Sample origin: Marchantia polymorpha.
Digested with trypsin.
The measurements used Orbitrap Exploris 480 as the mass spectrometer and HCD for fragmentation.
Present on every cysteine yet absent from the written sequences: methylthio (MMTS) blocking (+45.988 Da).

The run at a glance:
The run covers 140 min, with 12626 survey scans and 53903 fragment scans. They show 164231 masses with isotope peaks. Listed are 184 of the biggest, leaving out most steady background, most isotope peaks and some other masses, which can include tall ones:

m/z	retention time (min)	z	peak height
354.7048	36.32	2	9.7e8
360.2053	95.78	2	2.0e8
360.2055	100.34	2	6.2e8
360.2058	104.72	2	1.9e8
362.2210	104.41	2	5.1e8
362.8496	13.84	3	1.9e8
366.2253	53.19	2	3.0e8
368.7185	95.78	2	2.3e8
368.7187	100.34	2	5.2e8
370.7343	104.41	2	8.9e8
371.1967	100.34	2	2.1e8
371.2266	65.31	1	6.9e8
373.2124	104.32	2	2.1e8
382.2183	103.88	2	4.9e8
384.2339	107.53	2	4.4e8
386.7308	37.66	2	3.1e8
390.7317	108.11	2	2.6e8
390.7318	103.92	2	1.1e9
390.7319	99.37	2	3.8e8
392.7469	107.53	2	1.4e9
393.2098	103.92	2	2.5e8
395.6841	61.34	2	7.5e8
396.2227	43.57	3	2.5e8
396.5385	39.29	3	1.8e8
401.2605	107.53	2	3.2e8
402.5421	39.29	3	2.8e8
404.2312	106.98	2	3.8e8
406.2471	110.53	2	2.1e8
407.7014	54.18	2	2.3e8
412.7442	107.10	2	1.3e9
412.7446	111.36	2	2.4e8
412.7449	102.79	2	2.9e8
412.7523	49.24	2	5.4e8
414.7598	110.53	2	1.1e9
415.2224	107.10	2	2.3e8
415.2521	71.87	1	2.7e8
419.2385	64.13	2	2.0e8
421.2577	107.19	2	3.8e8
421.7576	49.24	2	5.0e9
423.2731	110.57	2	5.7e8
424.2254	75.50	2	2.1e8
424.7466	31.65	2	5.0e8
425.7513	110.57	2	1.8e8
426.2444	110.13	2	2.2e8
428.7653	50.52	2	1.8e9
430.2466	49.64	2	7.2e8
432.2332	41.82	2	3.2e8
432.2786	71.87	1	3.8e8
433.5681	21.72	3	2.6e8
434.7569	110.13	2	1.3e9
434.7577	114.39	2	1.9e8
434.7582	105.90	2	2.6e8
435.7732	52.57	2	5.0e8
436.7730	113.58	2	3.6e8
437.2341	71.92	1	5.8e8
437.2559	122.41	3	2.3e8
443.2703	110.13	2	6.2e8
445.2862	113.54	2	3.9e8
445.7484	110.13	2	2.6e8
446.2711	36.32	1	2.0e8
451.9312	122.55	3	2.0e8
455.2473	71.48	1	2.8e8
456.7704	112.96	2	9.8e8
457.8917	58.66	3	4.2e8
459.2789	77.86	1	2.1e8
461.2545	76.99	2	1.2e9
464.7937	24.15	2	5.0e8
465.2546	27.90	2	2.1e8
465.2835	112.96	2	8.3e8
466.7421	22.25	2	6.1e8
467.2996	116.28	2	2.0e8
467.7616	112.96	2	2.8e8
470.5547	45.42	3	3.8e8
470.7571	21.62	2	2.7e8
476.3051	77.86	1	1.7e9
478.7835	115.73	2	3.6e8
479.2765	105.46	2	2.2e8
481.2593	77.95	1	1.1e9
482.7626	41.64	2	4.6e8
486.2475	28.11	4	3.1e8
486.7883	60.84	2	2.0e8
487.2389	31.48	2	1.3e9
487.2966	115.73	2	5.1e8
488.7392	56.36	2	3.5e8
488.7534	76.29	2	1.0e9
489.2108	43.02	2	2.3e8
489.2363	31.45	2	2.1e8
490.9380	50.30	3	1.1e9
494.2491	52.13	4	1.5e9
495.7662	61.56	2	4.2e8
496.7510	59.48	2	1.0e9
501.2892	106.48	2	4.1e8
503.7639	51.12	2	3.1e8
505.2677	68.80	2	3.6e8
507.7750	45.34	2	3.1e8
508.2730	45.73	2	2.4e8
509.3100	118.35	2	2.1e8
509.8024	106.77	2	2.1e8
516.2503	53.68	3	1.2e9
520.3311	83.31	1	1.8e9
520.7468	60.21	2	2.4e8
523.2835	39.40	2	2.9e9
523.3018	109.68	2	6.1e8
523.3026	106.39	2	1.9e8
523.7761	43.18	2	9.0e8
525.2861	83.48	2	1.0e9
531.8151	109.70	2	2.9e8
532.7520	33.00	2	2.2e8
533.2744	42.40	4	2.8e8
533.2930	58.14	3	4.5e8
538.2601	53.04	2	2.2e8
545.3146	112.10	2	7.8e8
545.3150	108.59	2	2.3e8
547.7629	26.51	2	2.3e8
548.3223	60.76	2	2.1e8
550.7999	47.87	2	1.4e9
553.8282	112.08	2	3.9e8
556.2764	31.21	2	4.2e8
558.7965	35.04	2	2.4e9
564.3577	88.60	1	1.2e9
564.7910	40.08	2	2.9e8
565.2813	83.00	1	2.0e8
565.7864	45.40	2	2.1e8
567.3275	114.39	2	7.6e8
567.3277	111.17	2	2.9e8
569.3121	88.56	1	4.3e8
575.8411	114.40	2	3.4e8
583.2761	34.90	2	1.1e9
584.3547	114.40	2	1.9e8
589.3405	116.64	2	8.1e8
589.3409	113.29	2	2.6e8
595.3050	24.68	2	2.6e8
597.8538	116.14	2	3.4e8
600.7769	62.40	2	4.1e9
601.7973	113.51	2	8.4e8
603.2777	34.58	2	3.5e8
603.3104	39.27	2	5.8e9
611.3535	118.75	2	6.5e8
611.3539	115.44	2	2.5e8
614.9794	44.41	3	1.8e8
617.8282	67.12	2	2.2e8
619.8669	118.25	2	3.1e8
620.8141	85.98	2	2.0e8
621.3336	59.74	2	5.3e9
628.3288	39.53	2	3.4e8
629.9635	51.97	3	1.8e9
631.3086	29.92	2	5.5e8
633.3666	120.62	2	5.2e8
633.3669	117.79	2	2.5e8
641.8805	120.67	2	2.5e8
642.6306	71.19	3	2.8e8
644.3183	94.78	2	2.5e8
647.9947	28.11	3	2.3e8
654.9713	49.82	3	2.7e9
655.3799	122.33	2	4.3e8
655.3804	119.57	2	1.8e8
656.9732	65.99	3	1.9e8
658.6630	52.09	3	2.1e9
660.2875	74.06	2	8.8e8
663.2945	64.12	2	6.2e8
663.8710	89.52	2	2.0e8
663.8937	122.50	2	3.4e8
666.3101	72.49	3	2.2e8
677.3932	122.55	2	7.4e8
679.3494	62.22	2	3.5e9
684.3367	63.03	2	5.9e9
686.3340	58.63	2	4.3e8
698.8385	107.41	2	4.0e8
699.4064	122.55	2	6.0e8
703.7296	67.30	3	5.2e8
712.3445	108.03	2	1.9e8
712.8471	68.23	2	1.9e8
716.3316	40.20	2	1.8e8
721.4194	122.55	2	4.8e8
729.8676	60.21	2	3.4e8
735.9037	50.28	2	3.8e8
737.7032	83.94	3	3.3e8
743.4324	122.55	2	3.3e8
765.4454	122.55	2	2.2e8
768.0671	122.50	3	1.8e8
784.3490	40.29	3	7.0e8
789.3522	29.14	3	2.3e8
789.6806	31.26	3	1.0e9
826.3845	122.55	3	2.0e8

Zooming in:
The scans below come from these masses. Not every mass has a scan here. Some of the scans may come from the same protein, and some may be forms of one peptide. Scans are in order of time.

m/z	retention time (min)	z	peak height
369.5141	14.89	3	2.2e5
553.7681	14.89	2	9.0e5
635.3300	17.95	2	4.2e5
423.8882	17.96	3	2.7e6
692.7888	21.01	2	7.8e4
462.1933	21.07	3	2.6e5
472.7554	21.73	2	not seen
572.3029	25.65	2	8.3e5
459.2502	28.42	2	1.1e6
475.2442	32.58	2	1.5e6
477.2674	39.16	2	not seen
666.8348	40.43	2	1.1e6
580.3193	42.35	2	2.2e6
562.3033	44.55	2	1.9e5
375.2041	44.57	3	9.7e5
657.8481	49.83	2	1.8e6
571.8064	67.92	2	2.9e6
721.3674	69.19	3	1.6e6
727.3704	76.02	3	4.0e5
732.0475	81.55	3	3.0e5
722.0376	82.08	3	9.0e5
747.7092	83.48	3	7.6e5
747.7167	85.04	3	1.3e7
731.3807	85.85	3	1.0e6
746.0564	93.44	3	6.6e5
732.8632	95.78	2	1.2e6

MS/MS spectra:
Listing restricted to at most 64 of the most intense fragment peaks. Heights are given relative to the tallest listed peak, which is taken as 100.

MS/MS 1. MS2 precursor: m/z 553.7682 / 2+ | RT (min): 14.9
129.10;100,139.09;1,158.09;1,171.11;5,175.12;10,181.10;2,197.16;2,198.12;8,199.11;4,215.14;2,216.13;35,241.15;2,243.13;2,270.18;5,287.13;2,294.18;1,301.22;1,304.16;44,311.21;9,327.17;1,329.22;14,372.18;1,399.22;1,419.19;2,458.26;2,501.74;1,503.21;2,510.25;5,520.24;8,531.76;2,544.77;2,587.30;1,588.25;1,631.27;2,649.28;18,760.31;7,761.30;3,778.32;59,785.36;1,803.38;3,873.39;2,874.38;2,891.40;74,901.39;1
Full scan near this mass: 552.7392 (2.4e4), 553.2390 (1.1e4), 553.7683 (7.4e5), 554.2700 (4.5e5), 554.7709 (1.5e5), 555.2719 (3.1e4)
Matched peaks: {"y1-NH3": 158.09, "y1": 175.12, "b2-H2O": 198.12, "b2-NH3": 199.11, "int. IE-CO": 215.14, "b2": 216.13, "int. IE": 243.13, "y2-NH3": 287.13, "a3": 301.22, "y2": 304.16, "b3-H2O": 311.21, "b3": 329.22, "int. IEE": 372.18, "y3": 419.19, "b4": 458.26, "y8-NH3++": 501.74, "y4-NH3": 503.21, "y8++": 510.25, "y4": 520.24, "prec-H2O++": 544.77, "b5": 587.30, "y5-H2O": 631.27, "y5": 649.28, "y6-H2O": 760.31, "y6": 778.32, "b7-H2O": 785.36, "b7": 803.38, "y7-H2O": 873.39, "y7-NH3": 874.38, "y7": 891.40}
Assignment: SKIEETDER
Posterior probability: 0.99
Source protein: Uncharacterized protein (AXG93_4625s1090, A0A176VU92)

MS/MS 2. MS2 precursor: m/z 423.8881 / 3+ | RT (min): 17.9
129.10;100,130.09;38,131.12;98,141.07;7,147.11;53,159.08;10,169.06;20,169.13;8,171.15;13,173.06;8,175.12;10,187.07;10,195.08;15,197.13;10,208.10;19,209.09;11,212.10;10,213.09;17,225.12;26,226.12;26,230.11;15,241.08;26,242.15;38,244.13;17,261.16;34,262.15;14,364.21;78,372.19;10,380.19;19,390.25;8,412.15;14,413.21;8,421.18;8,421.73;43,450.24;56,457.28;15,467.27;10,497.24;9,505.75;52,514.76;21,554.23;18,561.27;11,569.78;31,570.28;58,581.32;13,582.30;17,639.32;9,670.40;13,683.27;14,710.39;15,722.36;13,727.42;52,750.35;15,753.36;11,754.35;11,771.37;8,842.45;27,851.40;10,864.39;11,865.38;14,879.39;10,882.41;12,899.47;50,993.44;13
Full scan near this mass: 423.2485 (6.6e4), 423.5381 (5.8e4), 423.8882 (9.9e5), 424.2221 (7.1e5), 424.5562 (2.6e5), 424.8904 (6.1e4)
Matched peaks: {"y1-H2O": 129.10, "y1-NH3": 130.09, "y1": 147.11, "int. EG-CO": 159.08, "int. EG-H2O": 169.06, "int. PV-CO": 169.13, "int. GN(deam)": 173.06, "int. EG": 187.07, "int. PV": 197.13, "b2-NH3": 225.12, "b2": 242.15, "y2-NH3": 244.13, "y2": 261.16, "y7++": 364.21, "y8-NH3++": 413.21, "y8++": 421.73, "y9++": 450.24, "y4": 457.28, "int. RPVN": 467.27, "y10-H2O++": 505.75, "y10++": 514.76, "y11-H2O++": 569.78, "y11-NH3++": 570.28, "y6": 670.40, "y7-NH3": 710.39, "y7": 727.42, "y8": 842.45, "y9": 899.47}
Assignment: LQEGN(deam)GGRPVNK
Posterior probability: 0.99
Source protein: Elongation factor Ts, mitochondrial (EFTS, A0A176WAV9)

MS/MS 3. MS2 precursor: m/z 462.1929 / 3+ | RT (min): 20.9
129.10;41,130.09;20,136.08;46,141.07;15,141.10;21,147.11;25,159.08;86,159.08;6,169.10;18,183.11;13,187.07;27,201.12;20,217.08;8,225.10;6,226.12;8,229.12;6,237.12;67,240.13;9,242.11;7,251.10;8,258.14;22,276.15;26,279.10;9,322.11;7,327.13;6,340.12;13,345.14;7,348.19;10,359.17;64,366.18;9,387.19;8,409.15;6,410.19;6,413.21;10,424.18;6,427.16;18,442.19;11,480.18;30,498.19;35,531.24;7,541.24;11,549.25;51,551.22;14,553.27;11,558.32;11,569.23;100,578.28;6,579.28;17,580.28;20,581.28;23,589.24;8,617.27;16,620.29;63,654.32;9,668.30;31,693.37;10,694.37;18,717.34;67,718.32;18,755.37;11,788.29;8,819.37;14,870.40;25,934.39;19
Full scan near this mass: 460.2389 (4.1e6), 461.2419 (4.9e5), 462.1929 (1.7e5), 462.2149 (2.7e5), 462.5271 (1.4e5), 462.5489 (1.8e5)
Matched peaks: {"y1-H2O": 129.10, "y1-NH3": 130.09, "imm Y": 136.08, "y1": 147.11, "a2": 159.08, "b2": 187.07, "y2-H2O": 258.14, "y2": 276.15, "y7++": 410.19, "y3": 413.21, "y5-CH4SO": 553.27, "y5": 617.27, "y6-CH4SO": 654.32, "y6": 718.32, "y7-CH4SO": 755.37, "y7": 819.37, "y8-CH4SO": 870.40, "y8": 934.39}
Assignment: DATYDTTGM(ox)HEK
Posterior probability: 0.99
Source protein: Uncharacterized protein (AXG93_4625s1090, A0A176VU92)
Looks chimeric with: DSHSAAVPAGSEEK (3+), giving b3 340.12, b4 427.16, b5 498.19, y5 549.25, b6 569.23, y6 620.29, b7 668.30, y7 717.34

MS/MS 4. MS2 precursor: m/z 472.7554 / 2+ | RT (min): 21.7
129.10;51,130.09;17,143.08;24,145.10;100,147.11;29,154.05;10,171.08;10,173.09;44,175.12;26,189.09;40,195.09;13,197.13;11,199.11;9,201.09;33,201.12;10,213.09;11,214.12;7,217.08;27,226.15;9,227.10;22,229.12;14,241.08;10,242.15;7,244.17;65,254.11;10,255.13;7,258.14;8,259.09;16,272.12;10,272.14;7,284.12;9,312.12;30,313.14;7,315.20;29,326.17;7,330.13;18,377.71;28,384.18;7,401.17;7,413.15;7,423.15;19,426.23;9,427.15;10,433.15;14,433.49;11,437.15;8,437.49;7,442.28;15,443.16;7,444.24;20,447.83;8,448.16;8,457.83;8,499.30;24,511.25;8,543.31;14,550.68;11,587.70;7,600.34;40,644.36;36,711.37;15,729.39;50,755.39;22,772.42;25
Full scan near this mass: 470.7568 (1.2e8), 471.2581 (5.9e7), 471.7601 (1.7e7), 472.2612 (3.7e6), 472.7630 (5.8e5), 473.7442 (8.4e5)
Matched peaks: {"y1-H2O": 129.10, "y1-NH3": 130.09, "a2": 145.10, "y1": 147.11, "b2": 173.09, "y2-H2O": 226.15, "y2": 244.17, "b3-NH3": 284.12, "y3": 315.20, "y7-H2O++": 377.71, "y4-H2O": 426.23, "y4": 444.24, "y5": 543.31, "y6": 644.36, "y7-NH3": 755.39, "y7": 772.42}
Assignment: TAQTVEAPK
Posterior probability: 0.99
Source protein: Elongation factor Ts, mitochondrial (EFTS, A0A176WAV9)

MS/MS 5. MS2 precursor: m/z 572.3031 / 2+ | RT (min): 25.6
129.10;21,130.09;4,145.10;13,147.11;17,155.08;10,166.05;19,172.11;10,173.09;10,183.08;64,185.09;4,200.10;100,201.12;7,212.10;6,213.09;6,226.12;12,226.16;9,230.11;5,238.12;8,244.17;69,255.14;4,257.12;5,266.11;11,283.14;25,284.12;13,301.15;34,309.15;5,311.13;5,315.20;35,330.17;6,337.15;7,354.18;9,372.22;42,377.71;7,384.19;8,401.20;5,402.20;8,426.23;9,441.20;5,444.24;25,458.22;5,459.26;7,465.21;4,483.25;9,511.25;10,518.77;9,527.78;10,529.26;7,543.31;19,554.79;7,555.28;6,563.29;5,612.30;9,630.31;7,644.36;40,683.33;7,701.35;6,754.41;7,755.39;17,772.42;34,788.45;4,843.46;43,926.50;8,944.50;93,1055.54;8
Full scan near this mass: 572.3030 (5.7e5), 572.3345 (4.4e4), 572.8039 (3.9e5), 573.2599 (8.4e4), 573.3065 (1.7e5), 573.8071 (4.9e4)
Against scan 4, this peptide measures about 199.10 Da heavier. Shared peaks include scan 4's y1, y2, y3, y4, y5, y6 and y7.
Matched peaks: {"y1-H2O": 129.10, "y1-NH3": 130.09, "int. TA-CO": 145.10, "y1": 147.11, "int. TA-H2O": 155.08, "a2": 172.11, "int. TA": 173.09, "b2-NH3": 183.08, "b2": 200.10, "int. TV": 201.12, "int. QT-H2O": 212.10, "y2-H2O": 226.16, "int. QT": 230.11, "y2": 244.17, "b3-H2O": 283.14, "b3-NH3": 284.12, "b3": 301.15, "y3": 315.20, "int. TVE": 330.17, "b4-H2O": 354.18, "y7-H2O++": 377.71, "int. TVEA": 401.20, "int. TAQT": 402.20, "y4-H2O": 426.23, "y4": 444.24, "int. QTVE": 458.22, "y10-H2O++": 527.78, "y5": 543.31, "prec-H2O++": 563.29, "y6": 644.36, "b7-NH3": 683.33, "y7-H2O": 754.41, "y7-NH3": 755.39, "y7": 772.42, "y8": 843.46, "y9-H2O": 926.50, "y9": 944.50, "y10-NH3": 1055.54}
Assignment: AQTAQTVEAPK
Posterior probability: 0.99
Source protein: Elongation factor Ts, mitochondrial (EFTS, A0A176WAV9)

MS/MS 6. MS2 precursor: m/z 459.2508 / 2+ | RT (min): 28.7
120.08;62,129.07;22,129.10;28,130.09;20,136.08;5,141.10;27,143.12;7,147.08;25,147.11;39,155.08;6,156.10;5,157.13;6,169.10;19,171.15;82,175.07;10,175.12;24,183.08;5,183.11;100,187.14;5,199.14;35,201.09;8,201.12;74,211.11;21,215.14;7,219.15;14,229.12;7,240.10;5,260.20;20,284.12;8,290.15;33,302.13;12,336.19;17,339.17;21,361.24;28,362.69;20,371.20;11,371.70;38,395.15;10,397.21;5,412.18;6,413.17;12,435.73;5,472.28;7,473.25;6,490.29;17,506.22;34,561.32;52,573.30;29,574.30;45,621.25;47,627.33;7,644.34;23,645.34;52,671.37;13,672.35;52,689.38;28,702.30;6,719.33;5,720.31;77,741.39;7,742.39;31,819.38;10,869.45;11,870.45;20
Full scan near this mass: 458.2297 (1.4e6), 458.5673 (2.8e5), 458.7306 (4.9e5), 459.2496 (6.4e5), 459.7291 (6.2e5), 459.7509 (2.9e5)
Matched peaks: {"y1-H2O": 129.10, "y1-NH3": 130.09, "y1": 147.11, "a2": 201.12, "b2-H2O": 211.11, "b2": 229.12, "y2": 260.20, "int. AET-H2O": 284.12, "int. AET": 302.13, "y6-H2O++": 336.19, "b3-H2O": 339.17, "y3": 361.24, "y4-H2O": 472.28, "y4": 490.29, "y5": 561.32, "y6-H2O": 671.37, "y6-NH3": 672.35, "y6": 689.38}
Assignment: EVQAETLK
Posterior probability: 0.99
Source protein: Uncharacterized protein (AXG93_4625s1090, A0A176VU92)

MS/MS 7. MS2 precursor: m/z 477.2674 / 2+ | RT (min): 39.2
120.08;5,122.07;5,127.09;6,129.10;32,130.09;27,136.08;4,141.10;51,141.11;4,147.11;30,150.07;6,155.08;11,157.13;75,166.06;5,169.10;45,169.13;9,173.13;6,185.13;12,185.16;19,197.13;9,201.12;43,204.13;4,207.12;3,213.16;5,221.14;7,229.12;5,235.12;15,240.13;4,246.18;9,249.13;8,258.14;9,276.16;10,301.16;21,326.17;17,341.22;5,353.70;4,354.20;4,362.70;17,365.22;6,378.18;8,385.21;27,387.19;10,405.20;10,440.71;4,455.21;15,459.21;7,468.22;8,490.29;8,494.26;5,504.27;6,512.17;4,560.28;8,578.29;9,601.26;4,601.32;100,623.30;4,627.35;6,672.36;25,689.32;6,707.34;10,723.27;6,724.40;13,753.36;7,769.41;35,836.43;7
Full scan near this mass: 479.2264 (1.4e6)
Matched peaks: {"y1-H2O": 129.10, "y1-NH3": 130.09, "int. PA-CO": 141.10, "y1": 147.11, "a2": 157.13, "int. PA": 169.10, "int. PV-CO": 169.13, "b2": 185.13, "int. PV": 197.13, "int. VE-CO": 201.12, "int. VE": 229.12, "y2-H2O": 258.14, "y2": 276.16, "y5++": 301.16, "int. PVE": 326.17, "int. PAPV": 365.22, "y7++": 385.21, "y3-H2O": 387.19, "y3": 405.20, "int. PVEE": 455.21, "int. PAPVE": 494.26, "y4": 504.27, "y5": 601.32, "int. PAPVEE": 623.30, "y6": 672.36, "y7": 769.41}
Assignment: AIPAPVEEK
Posterior probability: 0.99
Source protein: Elongation factor Ts, mitochondrial (EFTS, A0A176WAV9)

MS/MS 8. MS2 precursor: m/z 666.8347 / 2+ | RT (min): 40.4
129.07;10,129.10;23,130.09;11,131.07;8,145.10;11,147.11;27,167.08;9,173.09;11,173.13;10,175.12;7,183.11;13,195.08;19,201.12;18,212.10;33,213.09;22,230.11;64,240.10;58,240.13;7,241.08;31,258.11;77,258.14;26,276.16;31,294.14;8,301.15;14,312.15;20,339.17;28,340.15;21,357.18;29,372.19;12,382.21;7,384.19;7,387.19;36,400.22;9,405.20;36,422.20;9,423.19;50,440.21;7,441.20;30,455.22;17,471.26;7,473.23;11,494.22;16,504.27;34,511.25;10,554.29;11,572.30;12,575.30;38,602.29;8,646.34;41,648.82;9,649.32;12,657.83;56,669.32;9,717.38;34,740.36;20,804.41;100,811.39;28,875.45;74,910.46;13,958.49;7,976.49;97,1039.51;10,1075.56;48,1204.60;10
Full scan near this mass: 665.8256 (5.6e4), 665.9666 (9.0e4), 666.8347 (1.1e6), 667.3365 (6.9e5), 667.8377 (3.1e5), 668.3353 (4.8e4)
Matched peaks: {"y1-H2O": 129.10, "y1-NH3": 130.09, "int. TA-CO": 145.10, "y1": 147.11, "int. TA": 173.09, "int. VT-CO": 173.13, "int. VT-H2O": 183.11, "int. VT": 201.12, "a2": 230.11, "b2-H2O": 240.10, "b2-NH3": 241.08, "b2": 258.11, "y2-H2O": 258.14, "y2": 276.16, "int. ASAA": 301.15, "b3-H2O": 339.17, "b3-NH3": 340.15, "b3": 357.18, "y3-H2O": 387.19, "y3": 405.20, "b4-H2O": 440.21, "b4-NH3": 441.20, "y4": 504.27, "b5-H2O": 511.25, "y5": 575.30, "y6": 646.34, "prec-H2O++": 657.83, "b7-H2O": 669.32, "y7": 717.38, "b8-H2O": 740.36, "y8": 804.41, "b9-H2O": 811.39, "y9": 875.45, "b10-H2O": 910.46, "y10-H2O": 958.49, "y10": 976.49, "b11-H2O": 1039.51, "y11": 1075.56, "y12": 1204.60}
Assignment: QEVTASAAAVEEK
Posterior probability: 0.99
Source protein: Elongation factor Ts, mitochondrial (EFTS, A0A176WAV9)

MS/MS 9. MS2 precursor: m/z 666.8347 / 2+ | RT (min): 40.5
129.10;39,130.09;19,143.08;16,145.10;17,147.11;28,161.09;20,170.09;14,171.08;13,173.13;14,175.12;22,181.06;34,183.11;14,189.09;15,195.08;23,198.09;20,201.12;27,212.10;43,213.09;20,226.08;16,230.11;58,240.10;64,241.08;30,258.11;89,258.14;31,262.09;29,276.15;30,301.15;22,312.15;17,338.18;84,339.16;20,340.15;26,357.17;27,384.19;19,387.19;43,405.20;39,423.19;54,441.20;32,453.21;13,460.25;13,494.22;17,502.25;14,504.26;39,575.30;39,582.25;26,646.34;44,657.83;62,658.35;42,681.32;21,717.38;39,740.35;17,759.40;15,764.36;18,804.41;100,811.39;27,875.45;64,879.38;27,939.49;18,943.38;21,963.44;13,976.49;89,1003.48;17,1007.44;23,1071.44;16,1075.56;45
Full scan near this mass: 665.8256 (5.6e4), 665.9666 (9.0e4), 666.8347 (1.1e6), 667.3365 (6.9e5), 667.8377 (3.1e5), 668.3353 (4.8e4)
Same precursor as scan 8 and at about the same time. Recurring here: that scan's y4, y5, y6, y7, y8, y9, y10 and y11.
Matched peaks: {"y1-H2O": 129.10, "y1-NH3": 130.09, "int. AA": 143.08, "y1": 147.11, "int. VT-CO": 173.13, "int. VT-H2O": 183.11, "int. VT": 201.12, "a2": 230.11, "b2-H2O": 240.10, "b2-NH3": 241.08, "b2": 258.11, "y2-H2O": 258.14, "y2": 276.15, "int. ASAA": 301.15, "b3-H2O": 339.16, "b3-NH3": 340.15, "b3": 357.17, "y3-H2O": 387.19, "y3": 405.20, "b4-NH3": 441.20, "y4": 504.26, "y5": 575.30, "y6": 646.34, "prec-H2O++": 657.83, "y7": 717.38, "b8-H2O": 740.35, "y8": 804.41, "b9-H2O": 811.39, "y9": 875.45, "y10": 976.49, "y11": 1075.56}
Assignment: QEVTASAAAVEEK
Posterior probability: 0.99
Source protein: Elongation factor Ts, mitochondrial (EFTS, A0A176WAV9)

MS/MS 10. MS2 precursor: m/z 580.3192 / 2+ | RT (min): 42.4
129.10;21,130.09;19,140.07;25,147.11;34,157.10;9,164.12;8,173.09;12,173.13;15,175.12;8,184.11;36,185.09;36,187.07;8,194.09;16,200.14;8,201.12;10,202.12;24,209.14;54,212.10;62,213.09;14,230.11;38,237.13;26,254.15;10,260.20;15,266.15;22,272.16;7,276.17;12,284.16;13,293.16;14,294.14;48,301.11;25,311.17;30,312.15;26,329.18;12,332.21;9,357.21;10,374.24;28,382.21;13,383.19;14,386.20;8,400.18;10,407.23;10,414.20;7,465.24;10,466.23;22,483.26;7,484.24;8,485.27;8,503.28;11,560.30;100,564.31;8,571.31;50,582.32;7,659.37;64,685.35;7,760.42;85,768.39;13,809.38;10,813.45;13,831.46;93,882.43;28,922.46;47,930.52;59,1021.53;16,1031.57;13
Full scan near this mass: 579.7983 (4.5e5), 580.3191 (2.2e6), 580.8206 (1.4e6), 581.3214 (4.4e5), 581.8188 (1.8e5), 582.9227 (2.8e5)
Matched peaks: {"y1-H2O": 129.10, "y1-NH3": 130.09, "y1": 147.11, "int. VG": 157.10, "int. AT": 173.09, "int. TV-CO": 173.13, "int. GE": 187.07, "int. TV": 201.12, "a2": 202.12, "b2-H2O": 212.10, "b2-NH3": 213.09, "b2": 230.11, "int. TVA-H2O": 254.15, "y2": 260.20, "int. TVA": 272.16, "int. GEN": 301.11, "b3-H2O": 311.17, "b3-NH3": 312.15, "b3": 329.18, "y3-NH3": 357.21, "y3": 374.24, "b4-H2O": 382.21, "b4-NH3": 383.19, "int. VGEN": 400.18, "y8-H2O++": 407.23, "int. GENI": 414.20, "b5-H2O": 483.26, "b5-NH3": 484.24, "y4-H2O": 485.27, "y4": 503.28, "y5": 560.30, "prec-H2O++": 571.31, "b6-H2O": 582.32, "y6": 659.37, "y7": 760.42, "b8-H2O": 768.39, "y8-H2O": 813.45, "y8": 831.46, "b9-H2O": 882.43, "y9": 930.52, "y10": 1031.57}
Assignment: QTVATVGENIK
Posterior probability: 0.99
Source protein: Elongation factor Ts, mitochondrial (EFTS, A0A176WAV9)

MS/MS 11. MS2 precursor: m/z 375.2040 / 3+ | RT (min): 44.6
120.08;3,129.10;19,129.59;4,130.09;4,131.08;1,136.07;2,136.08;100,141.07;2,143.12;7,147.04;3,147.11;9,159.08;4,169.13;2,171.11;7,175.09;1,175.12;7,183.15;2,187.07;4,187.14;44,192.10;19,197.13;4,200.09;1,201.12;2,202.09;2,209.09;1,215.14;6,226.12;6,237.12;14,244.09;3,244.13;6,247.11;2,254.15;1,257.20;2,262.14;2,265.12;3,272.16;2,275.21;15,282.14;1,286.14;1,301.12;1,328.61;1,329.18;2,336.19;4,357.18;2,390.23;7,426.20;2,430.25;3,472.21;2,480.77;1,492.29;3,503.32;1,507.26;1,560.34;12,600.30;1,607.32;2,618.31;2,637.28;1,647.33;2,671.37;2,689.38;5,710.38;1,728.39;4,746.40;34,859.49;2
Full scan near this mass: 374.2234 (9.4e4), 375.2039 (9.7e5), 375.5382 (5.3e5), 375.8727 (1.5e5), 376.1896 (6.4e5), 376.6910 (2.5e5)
Matched peaks: {"y1-H2O": 129.10, "y2-NH3++": 129.59, "y1-NH3": 130.09, "imm Y": 136.08, "int. LG-CO": 143.12, "y1": 147.11, "int. GE-CO": 159.08, "int. LG": 171.11, "int. GE": 187.07, "int. TL-CO": 187.14, "int. TL-H2O": 197.13, "int. TL": 215.14, "a2": 237.12, "int. GEG": 244.09, "int. DK": 244.13, "b2-H2O": 247.11, "y2-H2O": 257.20, "b2": 265.12, "y5-NH3++": 272.16, "y2": 275.21, "int. GLD": 286.14, "y6-H2O++": 336.19, "int. LGEG": 357.18, "y3": 390.23, "y8++": 430.25, "y9++": 480.77, "y4": 503.32, "y5": 560.34, "y6-H2O": 671.37, "y6": 689.38, "y7-H2O": 728.39, "y7": 746.40, "y8": 859.49}
Assignment: YTLGEGLDKK
Posterior probability: 0.99
Source protein: Elongation factor Ts, mitochondrial (EFTS, A0A176WAV9)

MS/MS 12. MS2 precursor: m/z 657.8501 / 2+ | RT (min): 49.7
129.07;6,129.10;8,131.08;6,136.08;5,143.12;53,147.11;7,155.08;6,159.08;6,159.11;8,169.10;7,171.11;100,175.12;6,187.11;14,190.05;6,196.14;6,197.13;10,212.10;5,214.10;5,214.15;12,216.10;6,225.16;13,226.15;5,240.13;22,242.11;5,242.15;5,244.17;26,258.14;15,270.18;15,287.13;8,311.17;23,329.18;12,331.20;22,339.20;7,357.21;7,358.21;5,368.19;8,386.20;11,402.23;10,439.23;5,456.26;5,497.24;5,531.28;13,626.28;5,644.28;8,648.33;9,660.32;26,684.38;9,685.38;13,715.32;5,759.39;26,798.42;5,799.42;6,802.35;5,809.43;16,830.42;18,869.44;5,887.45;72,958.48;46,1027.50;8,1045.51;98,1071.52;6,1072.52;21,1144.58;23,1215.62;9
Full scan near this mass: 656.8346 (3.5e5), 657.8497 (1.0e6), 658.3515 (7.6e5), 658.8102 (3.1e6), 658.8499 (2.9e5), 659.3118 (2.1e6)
Matched peaks: {"int. AG": 129.07, "y1-H2O": 129.10, "int. SA-CO": 131.08, "a2": 143.12, "y1": 147.11, "int. SA": 159.08, "int. VS-CO": 159.11, "int. VS-H2O": 169.10, "b2": 171.11, "int. VS": 187.11, "int. SAG": 216.10, "y2-H2O": 226.15, "int. AVS-H2O": 240.13, "y2": 244.17, "int. AVS": 258.14, "b3": 270.18, "int. SAGA": 287.13, "int. AVSA": 329.18, "y3": 331.20, "b4-H2O": 339.20, "b4": 357.21, "y4": 402.23, "y5": 531.28, "y6": 660.32, "y7": 759.39, "y8": 830.42, "y9-H2O": 869.44, "y9": 887.45, "y10": 958.48, "y11-H2O": 1027.50, "y11": 1045.51, "y12": 1144.58, "y13": 1215.62}
Assignment: VAVSAGAVEEASPK
Posterior probability: 0.99
Source protein: Elongation factor Ts, mitochondrial (EFTS, A0A176WAV9)
Looks chimeric with: QIGSENPLNNAR (2+), giving y1 175.12, b2 242.15, b4 386.20, y6 684.38, y7 798.42, y10 1071.52

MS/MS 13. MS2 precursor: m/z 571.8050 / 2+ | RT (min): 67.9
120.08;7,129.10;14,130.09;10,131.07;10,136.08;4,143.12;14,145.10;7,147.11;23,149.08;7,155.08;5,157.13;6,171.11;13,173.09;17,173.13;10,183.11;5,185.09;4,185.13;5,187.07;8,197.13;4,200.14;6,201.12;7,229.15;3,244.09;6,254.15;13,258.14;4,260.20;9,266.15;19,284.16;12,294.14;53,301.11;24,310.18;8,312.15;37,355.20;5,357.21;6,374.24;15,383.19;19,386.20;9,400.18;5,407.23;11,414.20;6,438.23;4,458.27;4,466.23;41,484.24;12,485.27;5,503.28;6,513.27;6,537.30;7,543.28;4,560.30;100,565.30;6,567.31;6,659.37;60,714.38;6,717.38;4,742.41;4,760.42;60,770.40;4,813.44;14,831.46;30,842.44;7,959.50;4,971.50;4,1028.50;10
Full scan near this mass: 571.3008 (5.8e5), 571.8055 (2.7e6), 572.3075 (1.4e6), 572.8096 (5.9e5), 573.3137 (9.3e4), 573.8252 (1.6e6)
Relative to scan 10, this peptide measures about 17.03 Da lighter. Recurring here: that scan's y1, y2, y3, y4, y5, y6, y7 and y8. Moved by the same mass: scan 10's b3 to 312.15.
Matched peaks: {"y1-H2O": 129.10, "y1-NH3": 130.09, "int. VA-CO": 143.12, "int. AT-CO": 145.10, "y1": 147.11, "int. AT-H2O": 155.08, "int. VA": 171.11, "int. AT": 173.09, "int. TV-CO": 173.13, "int. TV-H2O": 183.11, "a2": 185.09, "int. GE": 187.07, "int. TV": 201.12, "int. EN": 244.09, "int. TVG": 258.14, "y2": 260.20, "a3": 284.16, "b3-H2O": 294.14, "int. GEN": 301.11, "b3": 312.15, "a4": 355.20, "y3-NH3": 357.21, "y3": 374.24, "b4": 383.19, "int. VGEN": 400.18, "y8-H2O++": 407.23, "int. GENI": 414.20, "b5-H2O": 466.23, "b5": 484.24, "y4-H2O": 485.27, "y4": 503.28, "y5-NH3": 543.28, "y5": 560.30, "b6-H2O": 565.30, "y6": 659.37, "y7-H2O": 742.41, "y7": 760.42, "y8-H2O": 813.44, "y8": 831.46}
Assignment: (pyro)-QTVATVGENIK
Posterior probability: 0.99
Source protein: Elongation factor Ts, mitochondrial (EFTS, A0A176WAV9)

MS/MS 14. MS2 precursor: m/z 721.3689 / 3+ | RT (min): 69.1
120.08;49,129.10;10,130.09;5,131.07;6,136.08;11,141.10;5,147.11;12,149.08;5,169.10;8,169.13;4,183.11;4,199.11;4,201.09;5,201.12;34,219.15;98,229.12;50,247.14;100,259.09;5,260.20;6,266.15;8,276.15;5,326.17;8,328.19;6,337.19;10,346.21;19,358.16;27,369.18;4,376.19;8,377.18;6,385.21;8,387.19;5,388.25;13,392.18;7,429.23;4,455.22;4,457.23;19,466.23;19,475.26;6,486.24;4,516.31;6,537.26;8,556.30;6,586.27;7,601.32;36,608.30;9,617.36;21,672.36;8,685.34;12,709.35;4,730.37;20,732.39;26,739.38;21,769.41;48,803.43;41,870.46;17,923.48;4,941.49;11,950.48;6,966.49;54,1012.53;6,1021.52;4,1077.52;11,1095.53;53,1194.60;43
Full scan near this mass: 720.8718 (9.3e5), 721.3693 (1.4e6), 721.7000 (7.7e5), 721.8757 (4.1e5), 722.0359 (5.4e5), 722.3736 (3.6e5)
Matched peaks: {"y1-H2O": 129.10, "y1-NH3": 130.09, "y1": 147.11, "a2": 201.12, "b2": 229.12, "int. PPA": 266.15, "y2": 276.15, "int. VEP": 326.17, "int. EVV": 328.19, "int. PPAA": 337.19, "b3": 358.16, "int. PAAE": 369.18, "y7++": 385.21, "y3-H2O": 387.19, "a4": 429.23, "b4": 457.23, "int. PPAAE": 466.23, "int. PPAAEA": 537.26, "b5": 556.30, "y5": 601.32, "y6": 672.36, "b6": 685.34, "y15-H2O++": 730.37, "y15++": 739.38, "y7": 769.41, "y8": 870.46, "y9-H2O": 923.48, "y9": 941.49, "b9": 950.48, "y10": 1012.53, "b10": 1021.52, "y12-H2O": 1194.60}
Assignment: VEEVVEPPAAEAATPAPVEEK
Posterior probability: 0.99
Source protein: Elongation factor Ts, mitochondrial (EFTS, A0A176WAV9)
Looks chimeric with: VFVEYADTQGAIK (2+), giving b2 247.14, y2 260.20, b3 346.21, y4 388.25, b4 475.26, y5 516.31, y6 617.36, b6 709.35, y7 732.39, y8 803.43, y9 966.49, y10 1095.53

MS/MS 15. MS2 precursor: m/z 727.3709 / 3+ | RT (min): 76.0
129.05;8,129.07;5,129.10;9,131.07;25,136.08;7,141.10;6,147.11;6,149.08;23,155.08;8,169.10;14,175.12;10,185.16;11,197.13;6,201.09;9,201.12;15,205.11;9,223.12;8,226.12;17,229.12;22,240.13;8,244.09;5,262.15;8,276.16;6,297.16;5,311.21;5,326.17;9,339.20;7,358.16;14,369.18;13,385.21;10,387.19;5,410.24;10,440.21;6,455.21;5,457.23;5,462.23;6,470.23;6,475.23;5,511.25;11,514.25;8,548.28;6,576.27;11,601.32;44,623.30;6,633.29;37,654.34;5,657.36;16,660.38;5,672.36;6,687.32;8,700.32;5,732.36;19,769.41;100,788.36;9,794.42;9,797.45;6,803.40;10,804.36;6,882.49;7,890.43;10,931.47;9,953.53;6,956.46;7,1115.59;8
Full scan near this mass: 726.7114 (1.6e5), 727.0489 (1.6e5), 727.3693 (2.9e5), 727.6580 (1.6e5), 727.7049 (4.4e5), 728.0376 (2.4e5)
Compared with scan 7, the neutral mass is about 1226.57 Da heavier. Recurring here: that scan's y1, y2, y5, y6, y7 and y7++.
Matched peaks: {"y1-H2O": 129.10, "y1": 147.11, "a2": 201.12, "b2": 229.12, "int. PAA": 240.13, "y2": 276.16, "int. PVE": 326.17, "b3": 358.16, "int. PAAE": 369.18, "y7++": 385.21, "y3-H2O": 387.19, "int. PAAEA": 440.21, "int. PVEE": 455.21, "b4": 457.23, "int. PAAEAA": 511.25, "y5": 601.32, "int. PAPVEE": 623.30, "y6-H2O": 654.34, "y6": 672.36, "b6": 687.32, "y7": 769.41, "b7": 788.36, "y16-NH3++": 803.40, "y8": 882.49, "y9": 953.53, "b9": 956.46}
Assignment: VEEVTETPAAEAAIPAPVEEK
Posterior probability: 0.99
Source protein: Elongation factor Ts, mitochondrial (EFTS, A0A176WAV9)

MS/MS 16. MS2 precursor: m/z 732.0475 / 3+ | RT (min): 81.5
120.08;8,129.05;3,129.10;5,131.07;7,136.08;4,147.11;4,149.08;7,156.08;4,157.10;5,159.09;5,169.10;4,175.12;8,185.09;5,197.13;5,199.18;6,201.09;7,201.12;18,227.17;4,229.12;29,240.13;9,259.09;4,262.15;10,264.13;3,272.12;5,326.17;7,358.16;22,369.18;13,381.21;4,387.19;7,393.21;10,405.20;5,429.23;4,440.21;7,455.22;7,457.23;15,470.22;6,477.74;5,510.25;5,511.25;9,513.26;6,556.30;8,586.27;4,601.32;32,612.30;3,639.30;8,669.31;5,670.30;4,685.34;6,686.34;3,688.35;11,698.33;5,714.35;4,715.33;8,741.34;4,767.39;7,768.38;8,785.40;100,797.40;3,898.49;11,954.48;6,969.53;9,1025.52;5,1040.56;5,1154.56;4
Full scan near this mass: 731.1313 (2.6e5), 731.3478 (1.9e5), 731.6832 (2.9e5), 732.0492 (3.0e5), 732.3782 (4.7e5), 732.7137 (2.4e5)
Matched peaks: {"y1-H2O": 129.10, "y1": 147.11, "int. PS-CO": 157.10, "int. PA": 169.10, "int. PS": 185.09, "int. PV": 197.13, "int. AE": 201.09, "a2": 201.12, "b2": 229.12, "int. PAA": 240.13, "int. EE": 259.09, "int. AAE": 272.12, "int. PVE": 326.17, "b3": 358.16, "int. PAAE": 369.18, "int. PSPV": 381.21, "y3-H2O": 387.19, "y7++": 393.21, "y3": 405.20, "a4": 429.23, "int. PAAEA": 440.21, "int. PVEE": 455.22, "b4": 457.23, "int. PSPVE": 510.25, "int. PAAEAA": 511.25, "b5": 556.30, "y5": 601.32, "int. PSPVEE": 639.30, "b6": 685.34, "y6": 688.35, "y7-H2O": 767.39, "b7-H2O": 768.38, "y7": 785.40, "y8": 898.49, "b9": 954.48, "y9": 969.53, "b10": 1025.52, "y10": 1040.56, "b11": 1154.56}
Assignment: VEEVVETPAAEAAIPSPVEEK
Posterior probability: 0.90
Source protein: Elongation factor Ts, mitochondrial (EFTS, A0A176WAV9)

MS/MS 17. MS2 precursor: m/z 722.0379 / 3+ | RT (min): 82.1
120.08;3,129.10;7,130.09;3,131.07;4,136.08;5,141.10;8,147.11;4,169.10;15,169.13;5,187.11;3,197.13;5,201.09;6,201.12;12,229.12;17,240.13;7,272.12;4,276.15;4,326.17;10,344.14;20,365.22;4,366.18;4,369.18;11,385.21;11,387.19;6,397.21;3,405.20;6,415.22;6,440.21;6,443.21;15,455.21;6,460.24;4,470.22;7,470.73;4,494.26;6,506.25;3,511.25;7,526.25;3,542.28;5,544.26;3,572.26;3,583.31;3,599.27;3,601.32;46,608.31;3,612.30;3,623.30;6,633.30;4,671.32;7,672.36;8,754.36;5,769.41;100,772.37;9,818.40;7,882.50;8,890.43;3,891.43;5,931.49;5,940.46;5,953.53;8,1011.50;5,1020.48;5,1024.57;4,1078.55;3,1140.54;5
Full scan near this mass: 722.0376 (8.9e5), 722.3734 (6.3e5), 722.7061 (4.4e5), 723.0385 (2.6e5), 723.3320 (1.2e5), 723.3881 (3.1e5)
Relative to scan 7, this peptide measures about 1210.57 Da heavier. Recurring here: scan 7's y1, y2, y3, y5, y6, y7 and y7++.
Matched peaks: {"y1-H2O": 129.10, "y1-NH3": 130.09, "int. PA-CO": 141.10, "y1": 147.11, "int. PA": 169.10, "int. PV-CO": 169.13, "int. PV": 197.13, "int. AE": 201.09, "a2": 201.12, "b2": 229.12, "int. PAA": 240.13, "int. AAE": 272.12, "y2": 276.15, "int. PVE": 326.17, "b3": 344.14, "int. PAPV": 365.22, "int. PAAE": 369.18, "y7++": 385.21, "y3-H2O": 387.19, "int. APVE": 397.21, "y3": 405.20, "a4": 415.22, "int. PAAEA": 440.21, "b4": 443.21, "int. PVEE": 455.21, "int. PAPVE": 494.26, "int. PAAEAA": 511.25, "b5": 542.28, "y5-H2O": 583.31, "y5": 601.32, "int. PAPVEE": 623.30, "b6": 671.32, "y6": 672.36, "b7-H2O": 754.36, "y7": 769.41, "b7": 772.37, "y8": 882.50, "b9": 940.46, "y9": 953.53, "b10": 1011.50, "y10": 1024.57, "b11": 1140.54}
Assignment: VEDVVETPAAEAAIPAPVEEK
Posterior probability: 0.99
Source protein: Elongation factor Ts, mitochondrial (EFTS, A0A176WAV9)

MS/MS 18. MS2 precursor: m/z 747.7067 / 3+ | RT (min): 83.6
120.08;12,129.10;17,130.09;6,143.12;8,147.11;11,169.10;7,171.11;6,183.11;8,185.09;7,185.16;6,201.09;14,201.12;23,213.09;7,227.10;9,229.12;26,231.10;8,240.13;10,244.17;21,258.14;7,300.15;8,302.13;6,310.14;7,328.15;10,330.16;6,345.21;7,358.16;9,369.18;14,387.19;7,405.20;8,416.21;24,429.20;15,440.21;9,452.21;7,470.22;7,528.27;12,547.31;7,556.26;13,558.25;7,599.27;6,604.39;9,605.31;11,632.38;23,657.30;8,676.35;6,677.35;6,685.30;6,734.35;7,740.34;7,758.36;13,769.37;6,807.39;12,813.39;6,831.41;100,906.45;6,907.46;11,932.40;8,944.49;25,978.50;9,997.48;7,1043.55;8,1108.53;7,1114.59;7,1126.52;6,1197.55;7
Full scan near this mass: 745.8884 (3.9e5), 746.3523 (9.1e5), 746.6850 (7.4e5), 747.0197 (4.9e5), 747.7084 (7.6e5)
Matched peaks: {"y1-H2O": 129.10, "y1-NH3": 130.09, "int. AV-CO": 143.12, "y1": 147.11, "int. PA": 169.10, "int. AV": 171.11, "int. EA": 201.09, "a2": 201.12, "int. ET-H2O": 213.09, "int. PE": 227.10, "b2": 229.12, "int. ET": 231.10, "int. PAA": 240.13, "y2-H2O": 258.14, "int. EAV": 300.15, "int. ETP-H2O": 310.14, "int. ETP": 328.15, "a3": 330.16, "b3": 358.16, "int. PAAE": 369.18, "y3-H2O": 387.19, "y3": 405.20, "y7++": 416.21, "b4": 429.20, "int. PAAEA": 440.21, "b5": 528.27, "int. PETVE": 556.26, "y5": 605.31, "b6": 657.30, "int. PETVEE": 685.30, "y6": 734.35, "b7-H2O": 740.34, "b7": 758.36, "y7-H2O": 813.39, "y7": 831.41, "y8": 944.49, "b10": 997.48, "y9": 1043.55, "y10": 1114.59, "b11": 1126.52, "b12": 1197.55}
Assignment: VEEAVETPAAEAVIPETVEEK picked at isotope +1
Posterior probability: 0.90
Source protein: Elongation factor Ts, mitochondrial (EFTS, A0A176WAV9)

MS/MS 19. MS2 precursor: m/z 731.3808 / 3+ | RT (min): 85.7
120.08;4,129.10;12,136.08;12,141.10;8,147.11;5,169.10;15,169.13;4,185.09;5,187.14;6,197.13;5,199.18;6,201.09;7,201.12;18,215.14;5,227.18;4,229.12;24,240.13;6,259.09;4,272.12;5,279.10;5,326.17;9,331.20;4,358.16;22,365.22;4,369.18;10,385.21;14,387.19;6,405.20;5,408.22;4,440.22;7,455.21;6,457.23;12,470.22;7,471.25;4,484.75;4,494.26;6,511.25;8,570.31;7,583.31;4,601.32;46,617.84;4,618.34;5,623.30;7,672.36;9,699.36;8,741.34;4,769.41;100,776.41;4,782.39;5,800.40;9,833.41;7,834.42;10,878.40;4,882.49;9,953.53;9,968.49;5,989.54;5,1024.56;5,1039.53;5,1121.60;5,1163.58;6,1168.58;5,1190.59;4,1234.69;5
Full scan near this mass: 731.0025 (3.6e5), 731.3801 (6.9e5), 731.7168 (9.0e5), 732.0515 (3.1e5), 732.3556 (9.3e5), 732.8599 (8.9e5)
Relative to scan 7, the neutral mass is about 1238.60 Da heavier. The peaks in common include scan 7's y1, y3, y5, y6, y7 and y7++.
Matched peaks: {"y1-H2O": 129.10, "int. PA-CO": 141.10, "y1": 147.11, "int. PA": 169.10, "int. PV-CO": 169.13, "int. PV": 197.13, "int. AE": 201.09, "a2": 201.12, "b2": 229.12, "int. PAA": 240.13, "int. EE": 259.09, "int. AAE": 272.12, "int. PVE": 326.17, "b3": 358.16, "int. PAPV": 365.22, "int. PAAE": 369.18, "y7++": 385.21, "y3-H2O": 387.19, "y3": 405.20, "int. PAAEA": 440.22, "int. PVEE": 455.21, "b4": 457.23, "int. EEVI": 471.25, "int. PAPVE": 494.26, "int. PAAEAA": 511.25, "b5": 570.31, "y5-H2O": 583.31, "y5": 601.32, "int. PAPVEE": 623.30, "y6": 672.36, "b6": 699.36, "y7": 769.41, "b7-H2O": 782.39, "b7": 800.40, "y8": 882.49, "y9": 953.53, "b9": 968.49, "y10": 1024.56, "b10": 1039.53, "b11": 1168.58}
Assignment: VEEVIETPAAEAAIPAPVEEK
Posterior probability: 0.99
Source protein: Elongation factor Ts, mitochondrial (EFTS, A0A176WAV9)

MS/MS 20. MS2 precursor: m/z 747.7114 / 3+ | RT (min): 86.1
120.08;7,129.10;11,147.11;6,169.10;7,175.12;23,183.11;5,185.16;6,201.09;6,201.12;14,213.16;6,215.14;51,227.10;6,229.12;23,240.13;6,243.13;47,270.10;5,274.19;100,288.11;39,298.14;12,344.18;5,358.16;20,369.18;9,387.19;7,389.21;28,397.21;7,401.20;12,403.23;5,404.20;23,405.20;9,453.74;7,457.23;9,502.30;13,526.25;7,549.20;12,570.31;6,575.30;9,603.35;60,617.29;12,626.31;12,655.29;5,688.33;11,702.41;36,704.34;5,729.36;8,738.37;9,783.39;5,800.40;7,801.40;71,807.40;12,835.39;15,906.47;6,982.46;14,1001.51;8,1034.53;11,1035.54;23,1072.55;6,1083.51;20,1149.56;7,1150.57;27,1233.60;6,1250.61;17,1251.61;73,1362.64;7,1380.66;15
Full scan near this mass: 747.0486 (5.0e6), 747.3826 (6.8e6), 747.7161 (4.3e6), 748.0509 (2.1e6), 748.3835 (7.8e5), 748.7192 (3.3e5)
Matched peaks: {"y1-H2O": 129.10, "y1": 147.11, "a2": 201.12, "b2": 229.12, "int. PAA": 240.13, "int. PEA": 298.14, "int. IET": 344.18, "b3": 358.16, "int. PAAE": 369.18, "y3-H2O": 387.19, "int. PEAV": 397.21, "y7++": 401.20, "y3": 405.20, "b4": 457.23, "int. PEAVE": 526.25, "b5": 570.31, "y5": 575.30, "int. PEAVEE": 655.29, "y6": 704.34, "y7-H2O": 783.39, "b7": 800.40, "y7": 801.40, "y9": 1001.51, "y10": 1072.55, "b11-H2O": 1150.57}
Assignment: VEEVIETPAAEASIPEAVEEK picked at isotope +1
Posterior probability: 0.99
Source protein: Elongation factor Ts, mitochondrial (EFTS, A0A176WAV9)

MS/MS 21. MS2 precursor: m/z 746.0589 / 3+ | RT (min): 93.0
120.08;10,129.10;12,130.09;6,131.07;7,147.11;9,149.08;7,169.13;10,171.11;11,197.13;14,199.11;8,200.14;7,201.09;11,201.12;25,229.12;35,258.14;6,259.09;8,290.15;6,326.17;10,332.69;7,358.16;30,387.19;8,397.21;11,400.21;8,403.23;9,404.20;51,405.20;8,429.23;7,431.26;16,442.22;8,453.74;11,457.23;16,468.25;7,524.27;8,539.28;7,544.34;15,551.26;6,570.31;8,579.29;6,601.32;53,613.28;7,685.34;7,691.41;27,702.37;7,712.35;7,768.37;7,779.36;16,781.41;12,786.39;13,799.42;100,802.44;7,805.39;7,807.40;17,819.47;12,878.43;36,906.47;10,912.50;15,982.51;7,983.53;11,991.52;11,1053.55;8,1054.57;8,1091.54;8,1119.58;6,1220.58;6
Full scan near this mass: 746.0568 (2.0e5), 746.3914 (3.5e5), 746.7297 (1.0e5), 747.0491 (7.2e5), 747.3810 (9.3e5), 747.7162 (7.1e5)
Matched peaks: {"y1-H2O": 129.10, "y1-NH3": 130.09, "y1": 147.11, "int. PV-CO": 169.13, "int. VA": 171.11, "int. PV": 197.13, "int. TP": 199.11, "int. AE": 201.09, "a2": 201.12, "b2": 229.12, "y2-H2O": 258.14, "int. EE": 259.09, "int. PVE": 326.17, "b3": 358.16, "y3-H2O": 387.19, "int. PVAE": 397.21, "y7++": 400.21, "y3": 405.20, "a4": 429.23, "b4": 457.23, "int. PVAEA": 468.25, "int. PTPVE": 524.27, "int. PVAEAA": 539.28, "b5": 570.31, "y5": 601.32, "b6": 685.34, "y6": 702.37, "b7-H2O": 768.37, "y7-H2O": 781.41, "b7": 786.39, "y7": 799.42, "y8": 912.50, "b9": 982.51, "y9": 983.53, "b10": 1053.55, "y10": 1054.57}
Assignment: VEEVIDTPVAEAAIPTPVEEK
Posterior probability: 0.99
Source protein: Elongation factor Ts, mitochondrial (EFTS, A0A176WAV9)

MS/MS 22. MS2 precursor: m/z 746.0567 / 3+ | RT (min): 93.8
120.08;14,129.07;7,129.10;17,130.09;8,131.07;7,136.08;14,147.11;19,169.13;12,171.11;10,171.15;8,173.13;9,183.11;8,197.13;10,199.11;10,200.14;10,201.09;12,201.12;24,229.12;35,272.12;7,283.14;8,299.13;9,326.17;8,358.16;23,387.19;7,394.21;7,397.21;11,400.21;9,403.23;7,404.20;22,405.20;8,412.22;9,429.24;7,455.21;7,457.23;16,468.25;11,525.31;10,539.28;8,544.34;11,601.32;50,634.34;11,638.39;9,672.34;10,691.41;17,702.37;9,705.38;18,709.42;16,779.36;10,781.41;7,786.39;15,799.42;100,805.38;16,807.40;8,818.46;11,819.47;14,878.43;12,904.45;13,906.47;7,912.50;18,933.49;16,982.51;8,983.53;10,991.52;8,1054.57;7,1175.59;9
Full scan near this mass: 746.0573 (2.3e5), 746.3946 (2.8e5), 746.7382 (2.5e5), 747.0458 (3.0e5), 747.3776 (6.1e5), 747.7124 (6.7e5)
The same precursor as scan 21. Shared peaks include that scan's y1, y3, y5, y6, y7, y7++, y8 and y10.
Matched peaks: {"y1-H2O": 129.10, "y1-NH3": 130.09, "y1": 147.11, "int. PV-CO": 169.13, "int. VA": 171.11, "int. PV": 197.13, "int. TP": 199.11, "int. AE": 201.09, "a2": 201.12, "b2": 229.12, "int. AEA": 272.12, "int. PVE": 326.17, "b3": 358.16, "y3-H2O": 387.19, "int. PVAE": 397.21, "y7++": 400.21, "y3": 405.20, "a4": 429.24, "int. PVEE": 455.21, "b4": 457.23, "int. PVAEAA": 539.28, "y5": 601.32, "y6": 702.37, "y7-H2O": 781.41, "b7": 786.39, "y7": 799.42, "y8": 912.50, "b9": 982.51, "y10": 1054.57}
Assignment: VEEVIDTPVAEAAIPTPVEEK
Posterior probability: 0.99
Source protein: Elongation factor Ts, mitochondrial (EFTS, A0A176WAV9)

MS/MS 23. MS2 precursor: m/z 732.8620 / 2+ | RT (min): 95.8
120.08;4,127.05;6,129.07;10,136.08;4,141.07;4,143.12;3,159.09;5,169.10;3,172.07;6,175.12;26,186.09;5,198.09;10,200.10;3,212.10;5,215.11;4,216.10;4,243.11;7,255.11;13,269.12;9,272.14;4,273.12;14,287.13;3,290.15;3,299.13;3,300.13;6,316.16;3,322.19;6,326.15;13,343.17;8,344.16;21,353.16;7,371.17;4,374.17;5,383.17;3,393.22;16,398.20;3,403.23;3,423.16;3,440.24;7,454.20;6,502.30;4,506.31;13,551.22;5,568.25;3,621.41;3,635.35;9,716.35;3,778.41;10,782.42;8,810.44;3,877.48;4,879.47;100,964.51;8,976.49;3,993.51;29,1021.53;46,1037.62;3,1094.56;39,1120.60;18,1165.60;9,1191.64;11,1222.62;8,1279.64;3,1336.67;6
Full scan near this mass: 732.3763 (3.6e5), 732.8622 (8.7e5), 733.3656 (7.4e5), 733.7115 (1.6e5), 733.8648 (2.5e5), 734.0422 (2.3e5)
Matched peaks: {"imm F": 120.08, "b2": 129.07, "int. GGG": 172.07, "y1": 175.12, "b3": 186.09, "int. TN-H2O": 198.09, "int. NP": 212.10, "a4": 215.11, "int. TN": 216.10, "b4": 243.11, "int. ATN-H2O": 269.12, "a5": 272.14, "int. ATN": 287.13, "b5": 300.13, "y2": 322.19, "a6": 343.17, "b6-H2O": 353.16, "b6": 371.17, "int. PFE": 374.17, "y3": 393.22, "y7++": 440.24, "b7-H2O": 454.20, "y4": 506.31, "b8-H2O": 568.25, "y5": 635.35, "y6": 782.42, "y7": 879.47, "y8-NH3": 976.49, "y8": 993.51, "y9": 1094.56, "y10": 1165.60, "y11": 1222.62, "y12": 1279.64, "y13": 1336.67}
Assignment: GAGGGATNPFEIAFR
Posterior probability: 0.99
Source protein: Elongation factor Ts, mitochondrial (EFTS, A0A176WAV9)
Looks chimeric with: GSQAVGSVFEVLDR (2+), giving b3 273.12, y2 290.15, b4 344.16, y3 403.23, y4 502.30, y6 778.41, y8 964.51, y9 1021.53, y10 1120.60, y11 1191.64

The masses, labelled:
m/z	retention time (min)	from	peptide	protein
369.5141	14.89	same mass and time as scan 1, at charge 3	SKIEETDER	Uncharacterized protein (A0A176VU92)
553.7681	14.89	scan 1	SKIEETDER	Uncharacterized protein (A0A176VU92)
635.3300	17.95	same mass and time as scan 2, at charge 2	LQEGN(deam)GGRPVNK	EFTS
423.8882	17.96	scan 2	LQEGN(deam)GGRPVNK	EFTS
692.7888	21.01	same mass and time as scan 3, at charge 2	DATYDTTGM(ox)HEK	Uncharacterized protein (A0A176VU92)
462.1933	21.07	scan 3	DATYDTTGM(ox)HEK	Uncharacterized protein (A0A176VU92)
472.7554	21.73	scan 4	TAQTVEAPK	EFTS
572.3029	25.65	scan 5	AQTAQTVEAPK	EFTS
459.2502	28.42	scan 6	EVQAETLK	Uncharacterized protein (A0A176VU92)
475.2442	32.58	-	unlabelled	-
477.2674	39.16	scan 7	AIPAPVEEK	EFTS
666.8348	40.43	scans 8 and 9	QEVTASAAAVEEK	EFTS
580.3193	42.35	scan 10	QTVATVGENIK	EFTS
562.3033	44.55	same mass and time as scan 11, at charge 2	YTLGEGLDKK	EFTS
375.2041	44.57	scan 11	YTLGEGLDKK	EFTS
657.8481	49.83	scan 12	VAVSAGAVEEASPK	EFTS
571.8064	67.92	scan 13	(pyro)-QTVATVGENIK	EFTS
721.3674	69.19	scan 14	VEEVVEPPAAEAATPAPVEEK	EFTS
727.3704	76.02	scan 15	VEEVTETPAAEAAIPAPVEEK	EFTS
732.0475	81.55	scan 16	VEEVVETPAAEAAIPSPVEEK	EFTS
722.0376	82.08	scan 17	VEDVVETPAAEAAIPAPVEEK	EFTS
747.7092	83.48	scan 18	VEEAVETPAAEAVIPETVEEK picked at isotope +1	EFTS
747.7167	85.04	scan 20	VEEVIETPAAEASIPEAVEEK picked at isotope +1	EFTS
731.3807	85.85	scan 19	VEEVIETPAAEAAIPAPVEEK	EFTS
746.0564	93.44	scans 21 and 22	VEEVIDTPVAEAAIPTPVEEK	EFTS
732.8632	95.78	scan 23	GAGGGATNPFEIAFR	EFTS

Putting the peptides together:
- Scans 1, 3 and 6: 3 peptides of Uncharacterized protein (AXG93_4625s1090, A0A176VU92). These scans cover residues 36-47, 137-145 and 157-164 of its 292 residues.
- Scans 2, 4, 5, 7, 8, 9, 10, 11, 12, 13, 14, 15, 16, 17, 18, 19, 20, 21, 22 and 23: 17 peptides of Elongation factor Ts, mitochondrial (EFTS, A0A176WAV9). These scans cover residues 333-344, 452-466, 629-670, 735-776, 819-881, 922-942, 972-984, 1161-1171, 1178-1187, 1197-1207 and 1225-1238 of its 1456 residues.